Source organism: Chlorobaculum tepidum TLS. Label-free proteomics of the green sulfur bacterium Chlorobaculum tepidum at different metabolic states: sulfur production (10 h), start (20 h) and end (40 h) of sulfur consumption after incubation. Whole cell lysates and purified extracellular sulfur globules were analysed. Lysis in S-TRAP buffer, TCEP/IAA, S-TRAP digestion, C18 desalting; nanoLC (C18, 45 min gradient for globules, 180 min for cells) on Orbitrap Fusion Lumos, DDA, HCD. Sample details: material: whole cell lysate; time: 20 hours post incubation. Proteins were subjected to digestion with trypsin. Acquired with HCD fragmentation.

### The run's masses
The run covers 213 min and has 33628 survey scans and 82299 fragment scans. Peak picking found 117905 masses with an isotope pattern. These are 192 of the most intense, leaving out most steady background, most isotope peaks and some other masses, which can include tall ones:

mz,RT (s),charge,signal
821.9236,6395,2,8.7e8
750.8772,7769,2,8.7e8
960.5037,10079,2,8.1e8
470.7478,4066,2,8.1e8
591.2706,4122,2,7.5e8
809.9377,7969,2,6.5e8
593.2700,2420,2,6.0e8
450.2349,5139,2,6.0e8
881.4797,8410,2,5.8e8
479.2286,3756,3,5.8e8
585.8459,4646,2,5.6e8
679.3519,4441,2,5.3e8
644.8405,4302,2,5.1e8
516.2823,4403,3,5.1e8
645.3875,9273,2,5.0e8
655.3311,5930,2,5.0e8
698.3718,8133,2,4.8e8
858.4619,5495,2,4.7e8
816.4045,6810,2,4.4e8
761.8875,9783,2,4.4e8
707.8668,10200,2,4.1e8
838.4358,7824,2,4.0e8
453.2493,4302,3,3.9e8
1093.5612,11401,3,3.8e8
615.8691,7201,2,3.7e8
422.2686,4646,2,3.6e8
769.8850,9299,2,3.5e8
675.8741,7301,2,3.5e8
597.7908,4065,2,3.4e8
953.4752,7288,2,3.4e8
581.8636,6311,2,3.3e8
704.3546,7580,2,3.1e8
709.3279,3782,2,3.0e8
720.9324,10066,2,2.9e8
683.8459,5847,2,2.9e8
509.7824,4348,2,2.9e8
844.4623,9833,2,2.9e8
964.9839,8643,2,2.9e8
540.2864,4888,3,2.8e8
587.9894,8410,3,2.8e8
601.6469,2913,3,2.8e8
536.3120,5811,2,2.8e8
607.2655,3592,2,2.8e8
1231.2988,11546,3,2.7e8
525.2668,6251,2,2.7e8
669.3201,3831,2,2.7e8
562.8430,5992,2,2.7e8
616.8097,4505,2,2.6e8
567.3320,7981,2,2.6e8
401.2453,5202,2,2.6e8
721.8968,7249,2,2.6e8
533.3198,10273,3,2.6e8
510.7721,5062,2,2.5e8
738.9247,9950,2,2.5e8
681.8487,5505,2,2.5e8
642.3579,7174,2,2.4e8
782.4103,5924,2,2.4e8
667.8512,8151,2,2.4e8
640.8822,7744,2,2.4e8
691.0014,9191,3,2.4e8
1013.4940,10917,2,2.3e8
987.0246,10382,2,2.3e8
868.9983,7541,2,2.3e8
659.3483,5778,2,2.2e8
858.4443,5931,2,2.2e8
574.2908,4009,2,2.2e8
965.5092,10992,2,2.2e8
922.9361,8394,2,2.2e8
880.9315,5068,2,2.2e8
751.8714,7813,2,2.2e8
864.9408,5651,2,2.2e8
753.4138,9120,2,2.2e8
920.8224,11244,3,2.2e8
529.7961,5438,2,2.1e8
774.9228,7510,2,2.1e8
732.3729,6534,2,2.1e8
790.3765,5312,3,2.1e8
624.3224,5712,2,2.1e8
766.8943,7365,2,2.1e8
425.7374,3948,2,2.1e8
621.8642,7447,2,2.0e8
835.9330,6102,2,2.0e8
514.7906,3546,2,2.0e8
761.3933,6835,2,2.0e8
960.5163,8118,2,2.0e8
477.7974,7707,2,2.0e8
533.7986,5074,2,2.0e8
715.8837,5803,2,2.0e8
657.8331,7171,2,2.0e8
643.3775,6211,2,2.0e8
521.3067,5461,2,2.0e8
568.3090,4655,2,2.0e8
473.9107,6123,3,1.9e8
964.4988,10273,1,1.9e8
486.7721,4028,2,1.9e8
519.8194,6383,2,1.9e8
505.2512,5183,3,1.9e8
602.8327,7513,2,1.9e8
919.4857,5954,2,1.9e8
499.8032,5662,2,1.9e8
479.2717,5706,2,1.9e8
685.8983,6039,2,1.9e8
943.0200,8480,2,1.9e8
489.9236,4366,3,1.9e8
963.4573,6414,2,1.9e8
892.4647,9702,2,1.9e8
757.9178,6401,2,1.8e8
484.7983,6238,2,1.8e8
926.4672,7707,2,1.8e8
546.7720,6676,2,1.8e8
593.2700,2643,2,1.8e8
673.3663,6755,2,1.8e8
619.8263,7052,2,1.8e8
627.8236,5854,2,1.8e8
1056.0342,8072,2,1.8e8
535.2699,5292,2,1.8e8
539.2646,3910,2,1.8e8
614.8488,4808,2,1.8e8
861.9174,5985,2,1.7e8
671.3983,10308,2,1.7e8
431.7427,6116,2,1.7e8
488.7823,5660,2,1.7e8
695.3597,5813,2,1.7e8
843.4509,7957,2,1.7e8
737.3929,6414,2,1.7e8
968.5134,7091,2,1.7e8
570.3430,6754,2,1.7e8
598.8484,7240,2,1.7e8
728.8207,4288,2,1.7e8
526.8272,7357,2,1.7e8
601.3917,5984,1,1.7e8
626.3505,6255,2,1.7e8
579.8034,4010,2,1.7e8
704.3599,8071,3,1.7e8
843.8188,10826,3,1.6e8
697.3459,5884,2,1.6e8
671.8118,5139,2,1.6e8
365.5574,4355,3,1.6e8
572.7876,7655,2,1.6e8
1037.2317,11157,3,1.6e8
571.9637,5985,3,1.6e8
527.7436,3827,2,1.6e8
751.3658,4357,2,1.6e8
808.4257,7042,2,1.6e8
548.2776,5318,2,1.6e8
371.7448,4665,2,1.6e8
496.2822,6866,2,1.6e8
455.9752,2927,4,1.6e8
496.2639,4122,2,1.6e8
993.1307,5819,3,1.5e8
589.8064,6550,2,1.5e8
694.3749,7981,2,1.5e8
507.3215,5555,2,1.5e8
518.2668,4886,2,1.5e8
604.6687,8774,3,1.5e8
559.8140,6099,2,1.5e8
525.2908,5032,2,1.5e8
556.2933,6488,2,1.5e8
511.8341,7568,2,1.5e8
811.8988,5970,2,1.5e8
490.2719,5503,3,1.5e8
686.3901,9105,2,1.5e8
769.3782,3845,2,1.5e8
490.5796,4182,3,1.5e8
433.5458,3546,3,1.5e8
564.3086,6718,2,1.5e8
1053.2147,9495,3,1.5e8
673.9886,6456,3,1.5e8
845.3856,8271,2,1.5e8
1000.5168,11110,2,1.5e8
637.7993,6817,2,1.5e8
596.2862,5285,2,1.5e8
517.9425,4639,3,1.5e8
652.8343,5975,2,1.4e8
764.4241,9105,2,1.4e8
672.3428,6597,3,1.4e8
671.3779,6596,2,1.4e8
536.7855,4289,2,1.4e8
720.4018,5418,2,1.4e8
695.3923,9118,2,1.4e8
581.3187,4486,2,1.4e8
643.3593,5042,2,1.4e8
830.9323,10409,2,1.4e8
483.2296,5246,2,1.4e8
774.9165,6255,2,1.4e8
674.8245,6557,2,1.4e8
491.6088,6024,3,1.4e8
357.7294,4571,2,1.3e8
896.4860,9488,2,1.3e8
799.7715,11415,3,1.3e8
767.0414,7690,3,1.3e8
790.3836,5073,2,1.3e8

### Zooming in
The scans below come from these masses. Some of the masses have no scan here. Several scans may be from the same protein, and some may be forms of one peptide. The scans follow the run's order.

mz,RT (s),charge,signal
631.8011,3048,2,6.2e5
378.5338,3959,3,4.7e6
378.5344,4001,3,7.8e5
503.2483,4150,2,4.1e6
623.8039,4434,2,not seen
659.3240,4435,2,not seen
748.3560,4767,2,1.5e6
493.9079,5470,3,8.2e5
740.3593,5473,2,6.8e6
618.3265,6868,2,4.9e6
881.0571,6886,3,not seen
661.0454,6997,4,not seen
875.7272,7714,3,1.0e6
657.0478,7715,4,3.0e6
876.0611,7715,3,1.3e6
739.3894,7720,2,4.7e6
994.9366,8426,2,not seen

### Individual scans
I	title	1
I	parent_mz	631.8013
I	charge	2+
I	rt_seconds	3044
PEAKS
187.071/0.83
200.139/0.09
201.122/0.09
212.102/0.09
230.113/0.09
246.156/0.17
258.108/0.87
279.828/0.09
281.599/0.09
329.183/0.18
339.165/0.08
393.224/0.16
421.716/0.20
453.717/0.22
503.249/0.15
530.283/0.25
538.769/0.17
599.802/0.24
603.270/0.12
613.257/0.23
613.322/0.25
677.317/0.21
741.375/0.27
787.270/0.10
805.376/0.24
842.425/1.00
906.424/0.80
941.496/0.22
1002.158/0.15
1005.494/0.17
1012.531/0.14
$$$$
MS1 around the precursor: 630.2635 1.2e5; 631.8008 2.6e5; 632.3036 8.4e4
Sequence: GEAVTQM[Oxidation]HFAR
Posterior probability: 99%
Protein: Phosphomethylpyrimidine synthase (thiC, Q8KCH9)
Labelled peaks:
246.16,y2
393.22,y3
530.28,y4
677.32,y5
339.17,y5++
805.38,y6
906.42,y7
453.72,y7++
1005.49,y8
503.25,y8++
538.77,y9++
187.07,b2
258.11,b3
613.32,y5-CH4SO
741.38,y6-CH4SO
842.43,y7-CH4SO
421.72,y7-CH4SO++
941.50,y8-CH4SO
1012.53,y9-CH4SO
230.11,a3
599.80,precursor-CH4SO++
201.12,int. VT
329.18,int. VTQ

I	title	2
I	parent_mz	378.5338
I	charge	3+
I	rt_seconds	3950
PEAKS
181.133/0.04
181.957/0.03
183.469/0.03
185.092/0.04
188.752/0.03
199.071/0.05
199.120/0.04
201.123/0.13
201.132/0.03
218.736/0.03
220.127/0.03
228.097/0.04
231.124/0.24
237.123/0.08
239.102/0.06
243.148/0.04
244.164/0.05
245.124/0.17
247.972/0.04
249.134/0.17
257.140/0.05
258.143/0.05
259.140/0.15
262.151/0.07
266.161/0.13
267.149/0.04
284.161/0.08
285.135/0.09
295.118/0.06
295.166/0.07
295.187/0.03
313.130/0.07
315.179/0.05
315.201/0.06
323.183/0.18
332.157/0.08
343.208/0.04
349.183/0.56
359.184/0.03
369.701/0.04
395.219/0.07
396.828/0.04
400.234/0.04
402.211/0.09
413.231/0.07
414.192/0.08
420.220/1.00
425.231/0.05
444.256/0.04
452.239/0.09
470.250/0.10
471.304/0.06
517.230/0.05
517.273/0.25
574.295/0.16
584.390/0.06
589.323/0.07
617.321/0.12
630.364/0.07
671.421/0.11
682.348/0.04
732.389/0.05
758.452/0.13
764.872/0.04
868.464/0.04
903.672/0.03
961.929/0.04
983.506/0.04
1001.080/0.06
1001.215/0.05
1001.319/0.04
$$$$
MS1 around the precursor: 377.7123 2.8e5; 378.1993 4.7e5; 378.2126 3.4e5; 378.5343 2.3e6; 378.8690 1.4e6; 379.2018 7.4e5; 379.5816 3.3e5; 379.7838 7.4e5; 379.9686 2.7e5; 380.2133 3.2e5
Sequence: KHFFGPASSR
Posterior probability: 99%
Protein: Phosphomethylpyrimidine synthase (thiC, Q8KCH9)
Labelled peaks:
262.15,y2
349.18,y3
420.22,y4
517.27,y5
259.14,y5++
574.30,y6
266.16,b2
413.23,b3
617.32,b5
245.12,y2-NH3
332.16,y3-NH3
402.21,y4-H2O
249.13,b2-NH3
395.22,b3-H2O
589.32,a5
257.14,int. HF-CO
285.14,int. HF

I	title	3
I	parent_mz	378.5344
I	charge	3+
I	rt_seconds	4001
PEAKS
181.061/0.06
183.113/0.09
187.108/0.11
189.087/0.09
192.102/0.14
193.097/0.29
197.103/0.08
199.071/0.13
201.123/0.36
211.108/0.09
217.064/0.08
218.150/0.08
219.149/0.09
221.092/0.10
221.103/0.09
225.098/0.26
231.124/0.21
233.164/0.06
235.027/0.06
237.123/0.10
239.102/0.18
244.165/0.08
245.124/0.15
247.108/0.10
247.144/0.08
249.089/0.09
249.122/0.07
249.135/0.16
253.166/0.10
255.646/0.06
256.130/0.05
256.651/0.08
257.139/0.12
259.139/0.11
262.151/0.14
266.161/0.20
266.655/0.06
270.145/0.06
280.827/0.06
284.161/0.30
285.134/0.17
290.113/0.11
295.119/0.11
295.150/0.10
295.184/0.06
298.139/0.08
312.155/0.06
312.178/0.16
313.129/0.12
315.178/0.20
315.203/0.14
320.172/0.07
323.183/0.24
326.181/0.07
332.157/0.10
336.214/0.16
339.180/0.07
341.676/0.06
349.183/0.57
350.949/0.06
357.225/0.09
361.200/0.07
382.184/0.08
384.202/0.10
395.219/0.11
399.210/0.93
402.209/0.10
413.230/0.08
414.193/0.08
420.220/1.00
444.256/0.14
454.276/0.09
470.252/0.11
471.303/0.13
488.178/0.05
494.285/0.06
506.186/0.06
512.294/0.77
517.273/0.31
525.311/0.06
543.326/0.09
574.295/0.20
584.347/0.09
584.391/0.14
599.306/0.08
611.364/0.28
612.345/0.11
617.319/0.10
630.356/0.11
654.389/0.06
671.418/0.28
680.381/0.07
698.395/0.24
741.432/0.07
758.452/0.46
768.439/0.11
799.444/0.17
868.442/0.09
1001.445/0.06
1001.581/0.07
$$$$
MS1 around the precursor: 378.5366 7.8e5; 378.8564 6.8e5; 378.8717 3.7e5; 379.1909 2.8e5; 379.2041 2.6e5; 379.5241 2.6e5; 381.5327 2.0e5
The same precursor as scan 2. Shared peaks include that scan's b3, b5, y2, y3, y4, y5, y5++ and y6.
Sequence: KHFFGPASSR
Posterior probability: 99%
Protein: Phosphomethylpyrimidine synthase (thiC, Q8KCH9)
Labelled peaks:
262.15,y2
349.18,y3
420.22,y4
517.27,y5
259.14,y5++
574.30,y6
266.16,b2
413.23,b3
617.32,b5
245.12,y2-NH3
332.16,y3-NH3
402.21,y4-H2O
249.14,b2-NH3
395.22,b3-H2O
599.31,b5-H2O
384.20,b7-H2O++
256.13,int. PAS

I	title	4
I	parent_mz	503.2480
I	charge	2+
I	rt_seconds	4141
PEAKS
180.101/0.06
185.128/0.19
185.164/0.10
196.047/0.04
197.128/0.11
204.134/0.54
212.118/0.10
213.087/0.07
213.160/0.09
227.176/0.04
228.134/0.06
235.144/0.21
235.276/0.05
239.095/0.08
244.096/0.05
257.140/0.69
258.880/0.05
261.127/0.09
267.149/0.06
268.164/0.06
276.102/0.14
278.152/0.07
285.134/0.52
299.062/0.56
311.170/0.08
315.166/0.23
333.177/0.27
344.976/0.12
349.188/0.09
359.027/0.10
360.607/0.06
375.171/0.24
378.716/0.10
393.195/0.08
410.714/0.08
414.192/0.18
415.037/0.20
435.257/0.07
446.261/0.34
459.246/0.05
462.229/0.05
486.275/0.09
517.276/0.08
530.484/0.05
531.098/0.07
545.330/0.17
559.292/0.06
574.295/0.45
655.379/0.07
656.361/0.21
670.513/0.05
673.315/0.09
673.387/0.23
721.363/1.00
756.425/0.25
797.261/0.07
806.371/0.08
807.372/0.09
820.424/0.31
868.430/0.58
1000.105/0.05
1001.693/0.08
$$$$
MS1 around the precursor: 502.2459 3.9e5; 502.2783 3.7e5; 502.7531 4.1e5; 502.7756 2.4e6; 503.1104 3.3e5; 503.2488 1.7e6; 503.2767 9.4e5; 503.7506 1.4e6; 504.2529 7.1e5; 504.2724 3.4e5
Relative to scan 2, this peptide measures about 128.10 Da lighter. The peaks in common include that scan's y5 and y6. Shifted by that mass: scan 2's b3 to 285.13 (b2 here).
Sequence: HFFGPASSR
Posterior probability: 99%
Protein: Phosphomethylpyrimidine synthase (thiC, Q8KCH9)
Labelled peaks:
517.28,y5
574.30,y6
721.36,y7
868.43,y8
285.13,b2
414.19,b3-H2O
257.14,a2
Probably mixed in: ALM[Oxidation]QVIEGK, 2+, precursor 502.78. Ions: b2 185.13, y2 204.13, y3 333.18, y4 446.26, y5 545.33, b5 559.29, y6 673.39, y7 820.42

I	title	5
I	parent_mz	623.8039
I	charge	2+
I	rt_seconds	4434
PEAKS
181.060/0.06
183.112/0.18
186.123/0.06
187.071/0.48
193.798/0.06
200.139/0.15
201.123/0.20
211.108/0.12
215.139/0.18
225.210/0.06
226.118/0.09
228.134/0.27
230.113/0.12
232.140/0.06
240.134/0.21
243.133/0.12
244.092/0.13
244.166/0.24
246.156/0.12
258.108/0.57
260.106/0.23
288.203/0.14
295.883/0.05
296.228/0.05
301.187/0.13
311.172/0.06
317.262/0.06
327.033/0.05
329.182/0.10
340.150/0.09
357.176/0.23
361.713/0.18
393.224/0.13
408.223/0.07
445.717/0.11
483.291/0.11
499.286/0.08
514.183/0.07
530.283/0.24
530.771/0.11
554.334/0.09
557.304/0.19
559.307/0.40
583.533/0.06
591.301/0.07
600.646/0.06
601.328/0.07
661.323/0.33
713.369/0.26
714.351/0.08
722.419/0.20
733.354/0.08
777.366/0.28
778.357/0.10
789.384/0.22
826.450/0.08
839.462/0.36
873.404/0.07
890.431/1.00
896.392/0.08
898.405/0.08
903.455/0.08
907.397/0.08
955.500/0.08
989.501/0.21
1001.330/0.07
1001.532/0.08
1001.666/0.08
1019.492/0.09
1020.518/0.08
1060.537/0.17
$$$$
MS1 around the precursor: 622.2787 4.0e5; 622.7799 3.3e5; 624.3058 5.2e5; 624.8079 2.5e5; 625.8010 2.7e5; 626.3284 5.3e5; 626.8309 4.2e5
Compared with scan 1, this peptide measures about 15.99 Da lighter. The peaks in common include scan 1's b2, b3, y2, y3 and y4. Shifted by that mass, divided by the ion's charge: scan 1's y5 to 661.32, y6 to 789.38, y7 to 890.43, y7++ to 445.72, y8 to 989.50.
Sequence: GEAVTQMHFAR
Posterior probability: 99%
Protein: Phosphomethylpyrimidine synthase (thiC, Q8KCH9)
Labelled peaks:
246.16,y2
393.22,y3
530.28,y4
661.32,y5
789.38,y6
890.43,y7
445.72,y7++
989.50,y8
1060.54,y9
530.77,y9++
187.07,b2
258.11,b3
357.18,b4
873.40,y7-NH3
230.11,a3
329.18,a4

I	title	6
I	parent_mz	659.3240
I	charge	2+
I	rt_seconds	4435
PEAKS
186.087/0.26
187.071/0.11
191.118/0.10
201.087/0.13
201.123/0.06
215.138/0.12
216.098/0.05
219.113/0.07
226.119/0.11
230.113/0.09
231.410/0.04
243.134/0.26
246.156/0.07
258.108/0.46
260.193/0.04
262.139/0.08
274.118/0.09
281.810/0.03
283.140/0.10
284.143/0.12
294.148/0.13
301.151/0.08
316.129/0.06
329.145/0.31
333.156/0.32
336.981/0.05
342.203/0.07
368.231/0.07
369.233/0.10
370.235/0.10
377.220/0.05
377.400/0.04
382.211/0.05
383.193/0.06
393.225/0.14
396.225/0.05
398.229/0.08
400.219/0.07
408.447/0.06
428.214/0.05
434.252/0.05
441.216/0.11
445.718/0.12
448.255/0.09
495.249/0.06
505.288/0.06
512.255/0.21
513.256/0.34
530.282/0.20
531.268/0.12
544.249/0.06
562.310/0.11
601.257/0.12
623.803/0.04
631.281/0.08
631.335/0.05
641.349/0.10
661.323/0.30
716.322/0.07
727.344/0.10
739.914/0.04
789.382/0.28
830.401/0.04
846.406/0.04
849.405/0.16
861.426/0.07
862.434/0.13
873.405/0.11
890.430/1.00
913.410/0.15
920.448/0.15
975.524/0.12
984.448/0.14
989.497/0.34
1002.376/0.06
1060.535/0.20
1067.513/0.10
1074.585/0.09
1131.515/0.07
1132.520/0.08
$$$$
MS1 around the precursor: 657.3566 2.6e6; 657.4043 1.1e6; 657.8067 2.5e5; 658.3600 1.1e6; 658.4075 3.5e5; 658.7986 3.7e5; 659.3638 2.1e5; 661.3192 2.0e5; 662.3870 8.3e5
Compared with scan 5, the neutral mass is about 71.04 Da heavier. The peaks in common include that scan's y3, y4, y5, y6, y7, y7++, y8 and y9. Shifted by that mass: that scan's b2 to 258.11 (b3 here), b3 to 329.15 (b4 here), b4 to 428.21 (b5 here).
Sequence: AGEAVTQMHFAR
Posterior probability: 99%
Protein: Phosphomethylpyrimidine synthase (thiC, Q8KCH9)
Labelled peaks:
246.16,y2
393.23,y3
530.28,y4
661.32,y5
789.38,y6
890.43,y7
445.72,y7++
989.50,y8
495.25,y8++
1060.54,y9
623.80,y11++
258.11,b3
329.15,b4
428.21,b5
513.26,y4-NH3
873.41,y7-NH3
230.11,a3
301.15,a4
400.22,a5
187.07,int. GE
191.12,int. FA-CO
201.09,int. EA
201.12,int. VT
219.11,int. FA
Probably mixed in: NAFAGESQAFM[Oxidation]K, 2+, precursor 658.80. Ions: b2 186.09, y2 294.15, b3 333.16, y3 441.22, y4 512.26, y6 727.34, y8 913.41, y9 984.45, y10 1131.52

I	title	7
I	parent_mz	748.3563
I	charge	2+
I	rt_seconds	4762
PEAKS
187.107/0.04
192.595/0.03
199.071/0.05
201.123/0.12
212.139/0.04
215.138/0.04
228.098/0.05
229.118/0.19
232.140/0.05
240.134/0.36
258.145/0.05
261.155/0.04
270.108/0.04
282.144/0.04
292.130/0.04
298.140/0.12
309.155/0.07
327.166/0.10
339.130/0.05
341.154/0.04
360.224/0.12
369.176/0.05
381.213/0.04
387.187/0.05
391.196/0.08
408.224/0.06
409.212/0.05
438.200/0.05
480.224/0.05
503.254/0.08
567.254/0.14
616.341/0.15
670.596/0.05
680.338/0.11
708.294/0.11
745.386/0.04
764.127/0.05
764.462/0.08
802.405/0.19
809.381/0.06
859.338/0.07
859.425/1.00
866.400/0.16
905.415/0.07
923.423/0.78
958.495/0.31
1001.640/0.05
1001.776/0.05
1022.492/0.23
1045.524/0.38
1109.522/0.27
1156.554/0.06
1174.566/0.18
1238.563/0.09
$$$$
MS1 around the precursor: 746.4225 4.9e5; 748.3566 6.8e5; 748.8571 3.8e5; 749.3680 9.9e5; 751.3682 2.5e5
Sequence: GTVESVGGELSM[Oxidation]TGR
Posterior probability: 99%
Protein: Phosphomethylpyrimidine synthase (thiC, Q8KCH9)
Labelled peaks:
232.14,y2
480.22,y4
567.25,y5
680.34,y6
809.38,y7
866.40,y8
923.42,y9
1022.49,y10
1109.52,y11
1238.56,y12
258.15,b3
387.19,b4
503.25,y5-CH4SO
616.34,y6-CH4SO
745.39,y7-CH4SO
802.41,y8-CH4SO
859.43,y9-CH4SO
905.42,y9-H2O
958.50,y10-CH4SO
1045.52,y11-CH4SO
1174.57,y12-CH4SO
240.13,b3-H2O
369.18,b4-H2O

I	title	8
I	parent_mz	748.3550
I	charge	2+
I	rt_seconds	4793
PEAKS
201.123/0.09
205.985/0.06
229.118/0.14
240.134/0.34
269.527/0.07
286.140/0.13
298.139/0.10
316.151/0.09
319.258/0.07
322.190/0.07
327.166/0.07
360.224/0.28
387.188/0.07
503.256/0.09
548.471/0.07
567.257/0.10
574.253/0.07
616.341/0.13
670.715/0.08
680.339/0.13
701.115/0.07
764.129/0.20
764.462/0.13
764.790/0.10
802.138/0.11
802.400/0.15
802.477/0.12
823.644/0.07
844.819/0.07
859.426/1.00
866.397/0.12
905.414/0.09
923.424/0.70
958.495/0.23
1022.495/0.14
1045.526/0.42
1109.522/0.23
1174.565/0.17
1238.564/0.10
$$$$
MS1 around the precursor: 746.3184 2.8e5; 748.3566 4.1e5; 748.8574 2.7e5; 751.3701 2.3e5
The same precursor as scan 7. Shared peaks include that scan's b4, y5, y6, y8, y9, y10, y11 and y12.
Sequence: GTVESVGGELSM[Oxidation]TGR
Posterior probability: 99%
Protein: Phosphomethylpyrimidine synthase (thiC, Q8KCH9)
Labelled peaks:
567.26,y5
680.34,y6
866.40,y8
923.42,y9
1022.50,y10
1109.52,y11
1238.56,y12
387.19,b4
503.26,y5-CH4SO
616.34,y6-CH4SO
802.40,y8-CH4SO
859.43,y9-CH4SO
905.41,y9-H2O
958.50,y10-CH4SO
1045.53,y11-CH4SO
1174.57,y12-CH4SO
240.13,b3-H2O
298.14,int. VES-H2O
316.15,int. VES

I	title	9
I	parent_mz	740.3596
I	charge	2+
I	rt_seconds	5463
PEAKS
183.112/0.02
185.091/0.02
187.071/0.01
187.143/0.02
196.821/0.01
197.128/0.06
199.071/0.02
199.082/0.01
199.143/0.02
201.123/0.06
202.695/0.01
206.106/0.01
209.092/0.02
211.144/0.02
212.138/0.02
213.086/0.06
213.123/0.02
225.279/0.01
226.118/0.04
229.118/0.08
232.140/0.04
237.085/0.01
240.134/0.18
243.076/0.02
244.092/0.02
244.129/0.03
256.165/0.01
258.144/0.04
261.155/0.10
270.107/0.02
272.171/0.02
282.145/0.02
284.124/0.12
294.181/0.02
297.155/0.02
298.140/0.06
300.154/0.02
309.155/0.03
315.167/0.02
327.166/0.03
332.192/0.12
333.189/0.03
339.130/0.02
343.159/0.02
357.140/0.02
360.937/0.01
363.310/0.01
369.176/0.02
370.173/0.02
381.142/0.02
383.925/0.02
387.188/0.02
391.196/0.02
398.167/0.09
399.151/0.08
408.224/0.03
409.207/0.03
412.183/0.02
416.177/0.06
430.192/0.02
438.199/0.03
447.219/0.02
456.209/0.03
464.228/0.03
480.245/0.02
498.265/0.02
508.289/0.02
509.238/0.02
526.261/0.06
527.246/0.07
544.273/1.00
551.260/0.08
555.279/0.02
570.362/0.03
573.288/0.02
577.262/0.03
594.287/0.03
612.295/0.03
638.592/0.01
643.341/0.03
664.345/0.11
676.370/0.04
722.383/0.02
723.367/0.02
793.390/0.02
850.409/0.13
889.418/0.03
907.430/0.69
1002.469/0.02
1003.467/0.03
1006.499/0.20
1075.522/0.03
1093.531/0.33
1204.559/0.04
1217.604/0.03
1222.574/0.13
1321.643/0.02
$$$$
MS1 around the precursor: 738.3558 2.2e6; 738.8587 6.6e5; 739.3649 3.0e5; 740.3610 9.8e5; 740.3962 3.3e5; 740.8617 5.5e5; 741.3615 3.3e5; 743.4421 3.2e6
Relative to scan 8, the neutral mass is about 15.99 Da lighter. The peaks in common include that scan's b4. Moved by the same mass: that scan's y5 to 551.26, y6 to 664.35, y8 to 850.41, y9 to 907.43, y10 to 1006.50.
Sequence: GTVESVGGELSMTGR
Posterior probability: 99%
Protein: Phosphomethylpyrimidine synthase (thiC, Q8KCH9)
Labelled peaks:
232.14,y2
333.19,y3
464.23,y4
551.26,y5
664.35,y6
793.39,y7
850.41,y8
907.43,y9
1006.50,y10
1093.53,y11
1222.57,y12
1321.64,y13
258.14,b3
387.19,b4
573.29,b6
889.42,y9-H2O
1075.52,y11-H2O
1204.56,y12-H2O
240.13,b3-H2O
369.18,b4-H2O
456.21,b5-H2O
555.28,b6-H2O
612.30,b7-H2O
183.11,int. TV-H2O
187.07,int. GE
201.12,int. TV
226.12,int. SVG-H2O
229.12,int. VE
244.09,int. GGE
244.13,int. SVG
282.15,int. GEL-H2O
300.15,int. GEL
343.16,int. VGGE

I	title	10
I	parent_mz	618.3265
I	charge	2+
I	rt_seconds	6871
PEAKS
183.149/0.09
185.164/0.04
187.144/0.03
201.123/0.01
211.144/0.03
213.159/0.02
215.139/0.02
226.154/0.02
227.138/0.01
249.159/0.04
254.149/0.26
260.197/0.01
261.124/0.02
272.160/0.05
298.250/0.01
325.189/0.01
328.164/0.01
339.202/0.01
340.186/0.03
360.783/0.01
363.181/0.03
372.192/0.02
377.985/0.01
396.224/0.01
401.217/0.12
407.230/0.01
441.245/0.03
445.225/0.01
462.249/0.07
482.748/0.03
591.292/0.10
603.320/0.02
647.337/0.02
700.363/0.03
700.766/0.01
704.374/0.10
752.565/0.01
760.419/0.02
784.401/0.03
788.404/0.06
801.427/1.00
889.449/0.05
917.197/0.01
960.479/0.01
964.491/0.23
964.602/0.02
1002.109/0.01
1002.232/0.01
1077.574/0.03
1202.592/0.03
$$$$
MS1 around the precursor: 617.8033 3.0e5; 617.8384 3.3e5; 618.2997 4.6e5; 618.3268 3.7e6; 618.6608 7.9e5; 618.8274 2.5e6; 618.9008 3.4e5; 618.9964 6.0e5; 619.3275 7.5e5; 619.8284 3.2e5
Sequence: GTIYPIEVGMR
Posterior probability: 99%
Protein: Phosphomethylpyrimidine synthase (thiC, Q8KCH9)
Labelled peaks:
363.18,y3
462.25,y4
591.29,y5
704.37,y6
801.43,y7
401.22,y7++
964.49,y8
482.75,y8++
1077.57,y9
272.16,b3
445.23,y4-NH3
784.40,y7-NH3
254.15,b3-H2O
183.15,int. PI-CO
187.14,int. TI-CO
211.14,int. PI
215.14,int. TI
261.12,int. YP
340.19,int. PIE

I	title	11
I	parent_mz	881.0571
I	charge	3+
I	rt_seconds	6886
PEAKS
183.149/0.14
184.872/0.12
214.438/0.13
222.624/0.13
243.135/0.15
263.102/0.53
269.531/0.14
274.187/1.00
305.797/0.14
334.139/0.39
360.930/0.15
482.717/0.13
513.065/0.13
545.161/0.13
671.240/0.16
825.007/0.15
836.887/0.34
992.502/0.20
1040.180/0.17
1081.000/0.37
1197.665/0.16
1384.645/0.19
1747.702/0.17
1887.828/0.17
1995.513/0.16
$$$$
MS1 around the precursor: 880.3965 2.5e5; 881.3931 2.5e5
Sequence: FDAM[Oxidation]PLYDTSGPFGDAEREHDVR
Posterior probability: 60%
Protein: Phosphomethylpyrimidine synthase (thiC, Q8KCH9), if the peptide is right
Labelled peaks:
274.19,y2
836.89,y15++
1081.00,y19++
263.10,b2
334.14,b3

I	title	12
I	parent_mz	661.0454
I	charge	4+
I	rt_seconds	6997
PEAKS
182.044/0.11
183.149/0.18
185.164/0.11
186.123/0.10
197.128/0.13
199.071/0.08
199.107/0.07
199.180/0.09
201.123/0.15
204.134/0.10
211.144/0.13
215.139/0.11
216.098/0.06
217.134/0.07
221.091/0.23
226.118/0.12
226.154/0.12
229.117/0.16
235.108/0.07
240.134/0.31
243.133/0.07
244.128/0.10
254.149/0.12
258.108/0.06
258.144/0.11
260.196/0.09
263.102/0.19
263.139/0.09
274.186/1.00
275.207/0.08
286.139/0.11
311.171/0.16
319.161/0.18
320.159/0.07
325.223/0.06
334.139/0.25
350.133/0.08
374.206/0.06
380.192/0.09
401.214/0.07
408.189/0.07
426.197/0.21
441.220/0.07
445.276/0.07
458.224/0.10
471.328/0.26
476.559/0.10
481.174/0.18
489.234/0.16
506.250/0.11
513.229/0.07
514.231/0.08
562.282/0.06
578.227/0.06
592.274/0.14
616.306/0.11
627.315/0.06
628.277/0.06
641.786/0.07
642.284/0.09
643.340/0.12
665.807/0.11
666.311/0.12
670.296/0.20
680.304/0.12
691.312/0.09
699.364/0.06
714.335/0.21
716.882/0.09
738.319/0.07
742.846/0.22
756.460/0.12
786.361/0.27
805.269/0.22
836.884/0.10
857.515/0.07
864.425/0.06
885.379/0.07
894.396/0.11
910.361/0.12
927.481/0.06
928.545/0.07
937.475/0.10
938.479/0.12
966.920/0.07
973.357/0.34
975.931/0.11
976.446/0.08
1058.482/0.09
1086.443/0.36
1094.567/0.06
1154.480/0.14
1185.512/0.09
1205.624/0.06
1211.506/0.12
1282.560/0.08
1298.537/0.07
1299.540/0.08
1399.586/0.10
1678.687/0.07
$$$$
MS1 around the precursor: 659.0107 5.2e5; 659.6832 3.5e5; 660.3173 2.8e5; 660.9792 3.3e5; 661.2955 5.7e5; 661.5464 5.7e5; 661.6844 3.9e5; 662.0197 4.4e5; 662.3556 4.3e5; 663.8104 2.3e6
Sequence: FDAM[Oxidation]PLYDTSGPFGDAEREHDVR
Posterior probability: 99%
Protein: Phosphomethylpyrimidine synthase (thiC, Q8KCH9)
Labelled peaks:
274.19,y2
506.25,y8++
592.27,y10++
665.81,y11++
714.34,y12++
476.56,y12+++
742.85,y13++
786.36,y14++
836.88,y15++
894.40,y16++
975.93,y17++
263.10,b2
334.14,b3
481.17,b4
578.23,b5
691.31,b6
966.92,y17-H2O++
514.23,b5-CH4SO
627.32,b6-CH4SO
235.11,a2
374.21,int. PLY
489.23,int. PLYD
666.31,y11++ 13C

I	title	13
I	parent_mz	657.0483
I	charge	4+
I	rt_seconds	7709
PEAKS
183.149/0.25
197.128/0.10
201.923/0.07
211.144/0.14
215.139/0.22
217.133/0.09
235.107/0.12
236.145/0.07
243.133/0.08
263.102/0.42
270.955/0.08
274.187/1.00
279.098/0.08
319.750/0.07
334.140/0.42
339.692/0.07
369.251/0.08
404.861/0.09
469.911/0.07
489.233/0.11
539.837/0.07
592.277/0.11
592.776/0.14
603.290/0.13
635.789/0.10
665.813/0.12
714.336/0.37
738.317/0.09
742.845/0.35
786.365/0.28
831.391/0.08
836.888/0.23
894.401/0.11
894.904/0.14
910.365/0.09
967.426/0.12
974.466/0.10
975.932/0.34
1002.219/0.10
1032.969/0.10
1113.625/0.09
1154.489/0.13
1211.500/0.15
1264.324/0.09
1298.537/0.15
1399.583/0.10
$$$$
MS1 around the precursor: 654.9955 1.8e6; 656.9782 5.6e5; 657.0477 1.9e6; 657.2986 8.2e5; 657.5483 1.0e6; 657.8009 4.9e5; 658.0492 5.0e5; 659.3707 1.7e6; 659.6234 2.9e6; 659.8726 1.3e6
Compared with scan 12, the neutral mass is about 15.99 Da lighter. The peaks in common include scan 12's y10++, y11++, y12++, y13++, y14++, y15++, y16++ and y17++.
Sequence: FDAMPLYDTSGPFGDAEREHDVR
Posterior probability: 99%
Protein: Phosphomethylpyrimidine synthase (thiC, Q8KCH9)
Labelled peaks:
274.19,y2
592.28,y10++
665.81,y11++
714.34,y12++
742.85,y13++
786.37,y14++
836.89,y15++
894.40,y16++
975.93,y17++
263.10,b2
334.14,b3
967.43,y17-NH3++
235.11,a2
183.15,int. PL-CO
211.14,int. PL
279.10,int. YD
489.23,int. PLYD
592.78,y10++ 13C
894.90,y16++ 13C

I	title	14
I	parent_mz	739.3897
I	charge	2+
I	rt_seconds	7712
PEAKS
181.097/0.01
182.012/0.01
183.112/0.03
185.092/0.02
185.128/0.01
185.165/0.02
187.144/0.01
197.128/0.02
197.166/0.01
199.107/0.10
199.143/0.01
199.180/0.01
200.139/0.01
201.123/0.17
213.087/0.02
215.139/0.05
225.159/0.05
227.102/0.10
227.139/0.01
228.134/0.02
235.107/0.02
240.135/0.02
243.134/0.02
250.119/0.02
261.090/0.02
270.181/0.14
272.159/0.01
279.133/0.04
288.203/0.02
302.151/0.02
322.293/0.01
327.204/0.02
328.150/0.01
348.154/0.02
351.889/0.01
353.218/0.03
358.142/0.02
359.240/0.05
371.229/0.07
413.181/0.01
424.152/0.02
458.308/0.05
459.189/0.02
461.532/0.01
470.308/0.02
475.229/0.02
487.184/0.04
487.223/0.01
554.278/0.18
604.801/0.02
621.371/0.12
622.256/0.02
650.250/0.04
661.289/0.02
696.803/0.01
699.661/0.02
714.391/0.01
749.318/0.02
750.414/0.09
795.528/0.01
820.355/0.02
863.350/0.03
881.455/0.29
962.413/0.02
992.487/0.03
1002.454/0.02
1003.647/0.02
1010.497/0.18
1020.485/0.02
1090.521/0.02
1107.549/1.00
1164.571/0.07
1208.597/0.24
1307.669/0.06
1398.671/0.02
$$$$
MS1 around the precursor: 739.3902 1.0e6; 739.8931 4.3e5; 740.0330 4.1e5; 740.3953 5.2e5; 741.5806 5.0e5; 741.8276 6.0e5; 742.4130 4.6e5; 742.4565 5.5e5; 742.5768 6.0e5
Sequence: GIVTPEMEYVAIR
Posterior probability: 99%
Protein: Phosphomethylpyrimidine synthase (thiC, Q8KCH9)
Labelled peaks:
288.20,y2
359.24,y3
458.31,y4
621.37,y5
750.41,y6
881.46,y7
1010.50,y8
1107.55,y9
554.28,y9++
1208.60,y10
604.80,y10++
1307.67,y11
270.18,b3
371.23,b4
992.49,y8-H2O
1090.52,y9-NH3
353.22,b4-H2O
1002.45,b9-H2O
181.10,int. TP-H2O
183.11,int. VT-H2O
185.13,int. AI
199.11,int. TP
201.12,int. VT
227.10,int. PE
261.09,int. EM
328.15,int. TPE
358.14,int. PEM
424.15,int. MEY
459.19,int. TPEM
487.18,int. PEME
650.25,int. PEMEY
749.32,int. PEMEYV

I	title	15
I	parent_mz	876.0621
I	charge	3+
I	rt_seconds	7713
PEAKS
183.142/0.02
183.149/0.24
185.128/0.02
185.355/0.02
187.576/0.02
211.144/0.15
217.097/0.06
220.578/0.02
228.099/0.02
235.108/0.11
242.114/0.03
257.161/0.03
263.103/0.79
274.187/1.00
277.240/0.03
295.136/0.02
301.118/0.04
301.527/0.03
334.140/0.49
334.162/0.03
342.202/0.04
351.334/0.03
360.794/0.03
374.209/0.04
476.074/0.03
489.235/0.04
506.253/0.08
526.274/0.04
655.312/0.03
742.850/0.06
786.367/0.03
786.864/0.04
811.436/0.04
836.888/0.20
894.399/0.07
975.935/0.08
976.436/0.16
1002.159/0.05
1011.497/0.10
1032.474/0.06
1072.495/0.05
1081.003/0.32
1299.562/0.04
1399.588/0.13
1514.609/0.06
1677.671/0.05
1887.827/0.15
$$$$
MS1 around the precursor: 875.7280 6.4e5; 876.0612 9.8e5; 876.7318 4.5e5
Sequence: FDAMPLYDTSGPFGDAEREHDVR isolated at M+1
Posterior probability: 99%
Protein: Phosphomethylpyrimidine synthase (thiC, Q8KCH9)
Labelled peaks:
274.19,y2
526.27,y4
655.31,y5
1011.50,y8
506.25,y8++
742.85,y13++
786.37,y14++
836.89,y15++
894.40,y16++
975.94,y17++
1032.47,y18++
1081.00,y19++
263.10,b2
334.14,b3
257.16,y2-NH3
1072.50,y19-NH3++
235.11,a2
183.15,int. PL-CO
211.14,int. PL
242.11,int. SGP
374.21,int. PLY
489.24,int. PLYD
786.86,y14++ 13C
976.44,y17++ 13C

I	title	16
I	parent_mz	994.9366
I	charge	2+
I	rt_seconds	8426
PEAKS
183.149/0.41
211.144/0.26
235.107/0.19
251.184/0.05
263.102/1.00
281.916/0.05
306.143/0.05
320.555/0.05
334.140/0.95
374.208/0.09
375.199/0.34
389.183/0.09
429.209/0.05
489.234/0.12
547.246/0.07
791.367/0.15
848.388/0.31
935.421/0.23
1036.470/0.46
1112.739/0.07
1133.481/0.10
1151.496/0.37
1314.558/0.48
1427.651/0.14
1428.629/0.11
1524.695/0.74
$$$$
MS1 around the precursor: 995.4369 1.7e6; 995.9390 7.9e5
Sequence: FDAMPLYDTSGPFGDAER
Posterior probability: 99%
Protein: Phosphomethylpyrimidine synthase (thiC, Q8KCH9)
Labelled peaks:
375.20,y3
547.25,y5
791.37,y7
848.39,y8
935.42,y9
1036.47,y10
1151.50,y11
1314.56,y12
1427.65,y13
1524.70,y14
263.10,b2
334.14,b3
1133.48,y11-H2O
235.11,a2
306.14,a3
183.15,int. PL-CO
211.14,int. PL
374.21,int. PLY
389.18,int. SGPF
489.23,int. PLYD

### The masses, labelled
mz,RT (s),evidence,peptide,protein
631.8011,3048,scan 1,GEAVTQM[Oxidation]HFAR,thiC
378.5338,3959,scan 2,KHFFGPASSR,thiC
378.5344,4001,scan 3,KHFFGPASSR,thiC
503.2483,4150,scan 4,HFFGPASSR,thiC
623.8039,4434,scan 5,GEAVTQMHFAR,thiC
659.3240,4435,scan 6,AGEAVTQMHFAR,thiC
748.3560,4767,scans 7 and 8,GTVESVGGELSM[Oxidation]TGR,thiC
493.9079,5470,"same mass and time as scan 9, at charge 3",GTVESVGGELSMTGR,thiC
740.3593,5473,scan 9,GTVESVGGELSMTGR,thiC
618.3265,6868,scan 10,GTIYPIEVGMR,thiC
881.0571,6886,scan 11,FDAM[Oxidation]PLYDTSGPFGDAEREHDVR (uncertain),"thiC, if the peptide is right"
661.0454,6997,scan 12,FDAM[Oxidation]PLYDTSGPFGDAEREHDVR,thiC
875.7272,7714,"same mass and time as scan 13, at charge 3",FDAMPLYDTSGPFGDAEREHDVR,thiC
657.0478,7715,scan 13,FDAMPLYDTSGPFGDAEREHDVR,thiC
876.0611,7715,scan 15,FDAMPLYDTSGPFGDAEREHDVR isolated at M+1,thiC
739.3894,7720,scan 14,GIVTPEMEYVAIR,thiC
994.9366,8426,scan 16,FDAMPLYDTSGPFGDAER,thiC

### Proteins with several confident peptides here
- Scans 1, 2, 3, 4, 5, 6, 7, 8, 9, 10, 12, 13, 14, 15 and 16: 9 peptides of Phosphomethylpyrimidine synthase (thiC, Q8KCH9). These scans cover residues 11-20, 25-35, 50-72, 87-101, 108-119 and 121-133 of its 556 residues. Scan 11 may belong here too.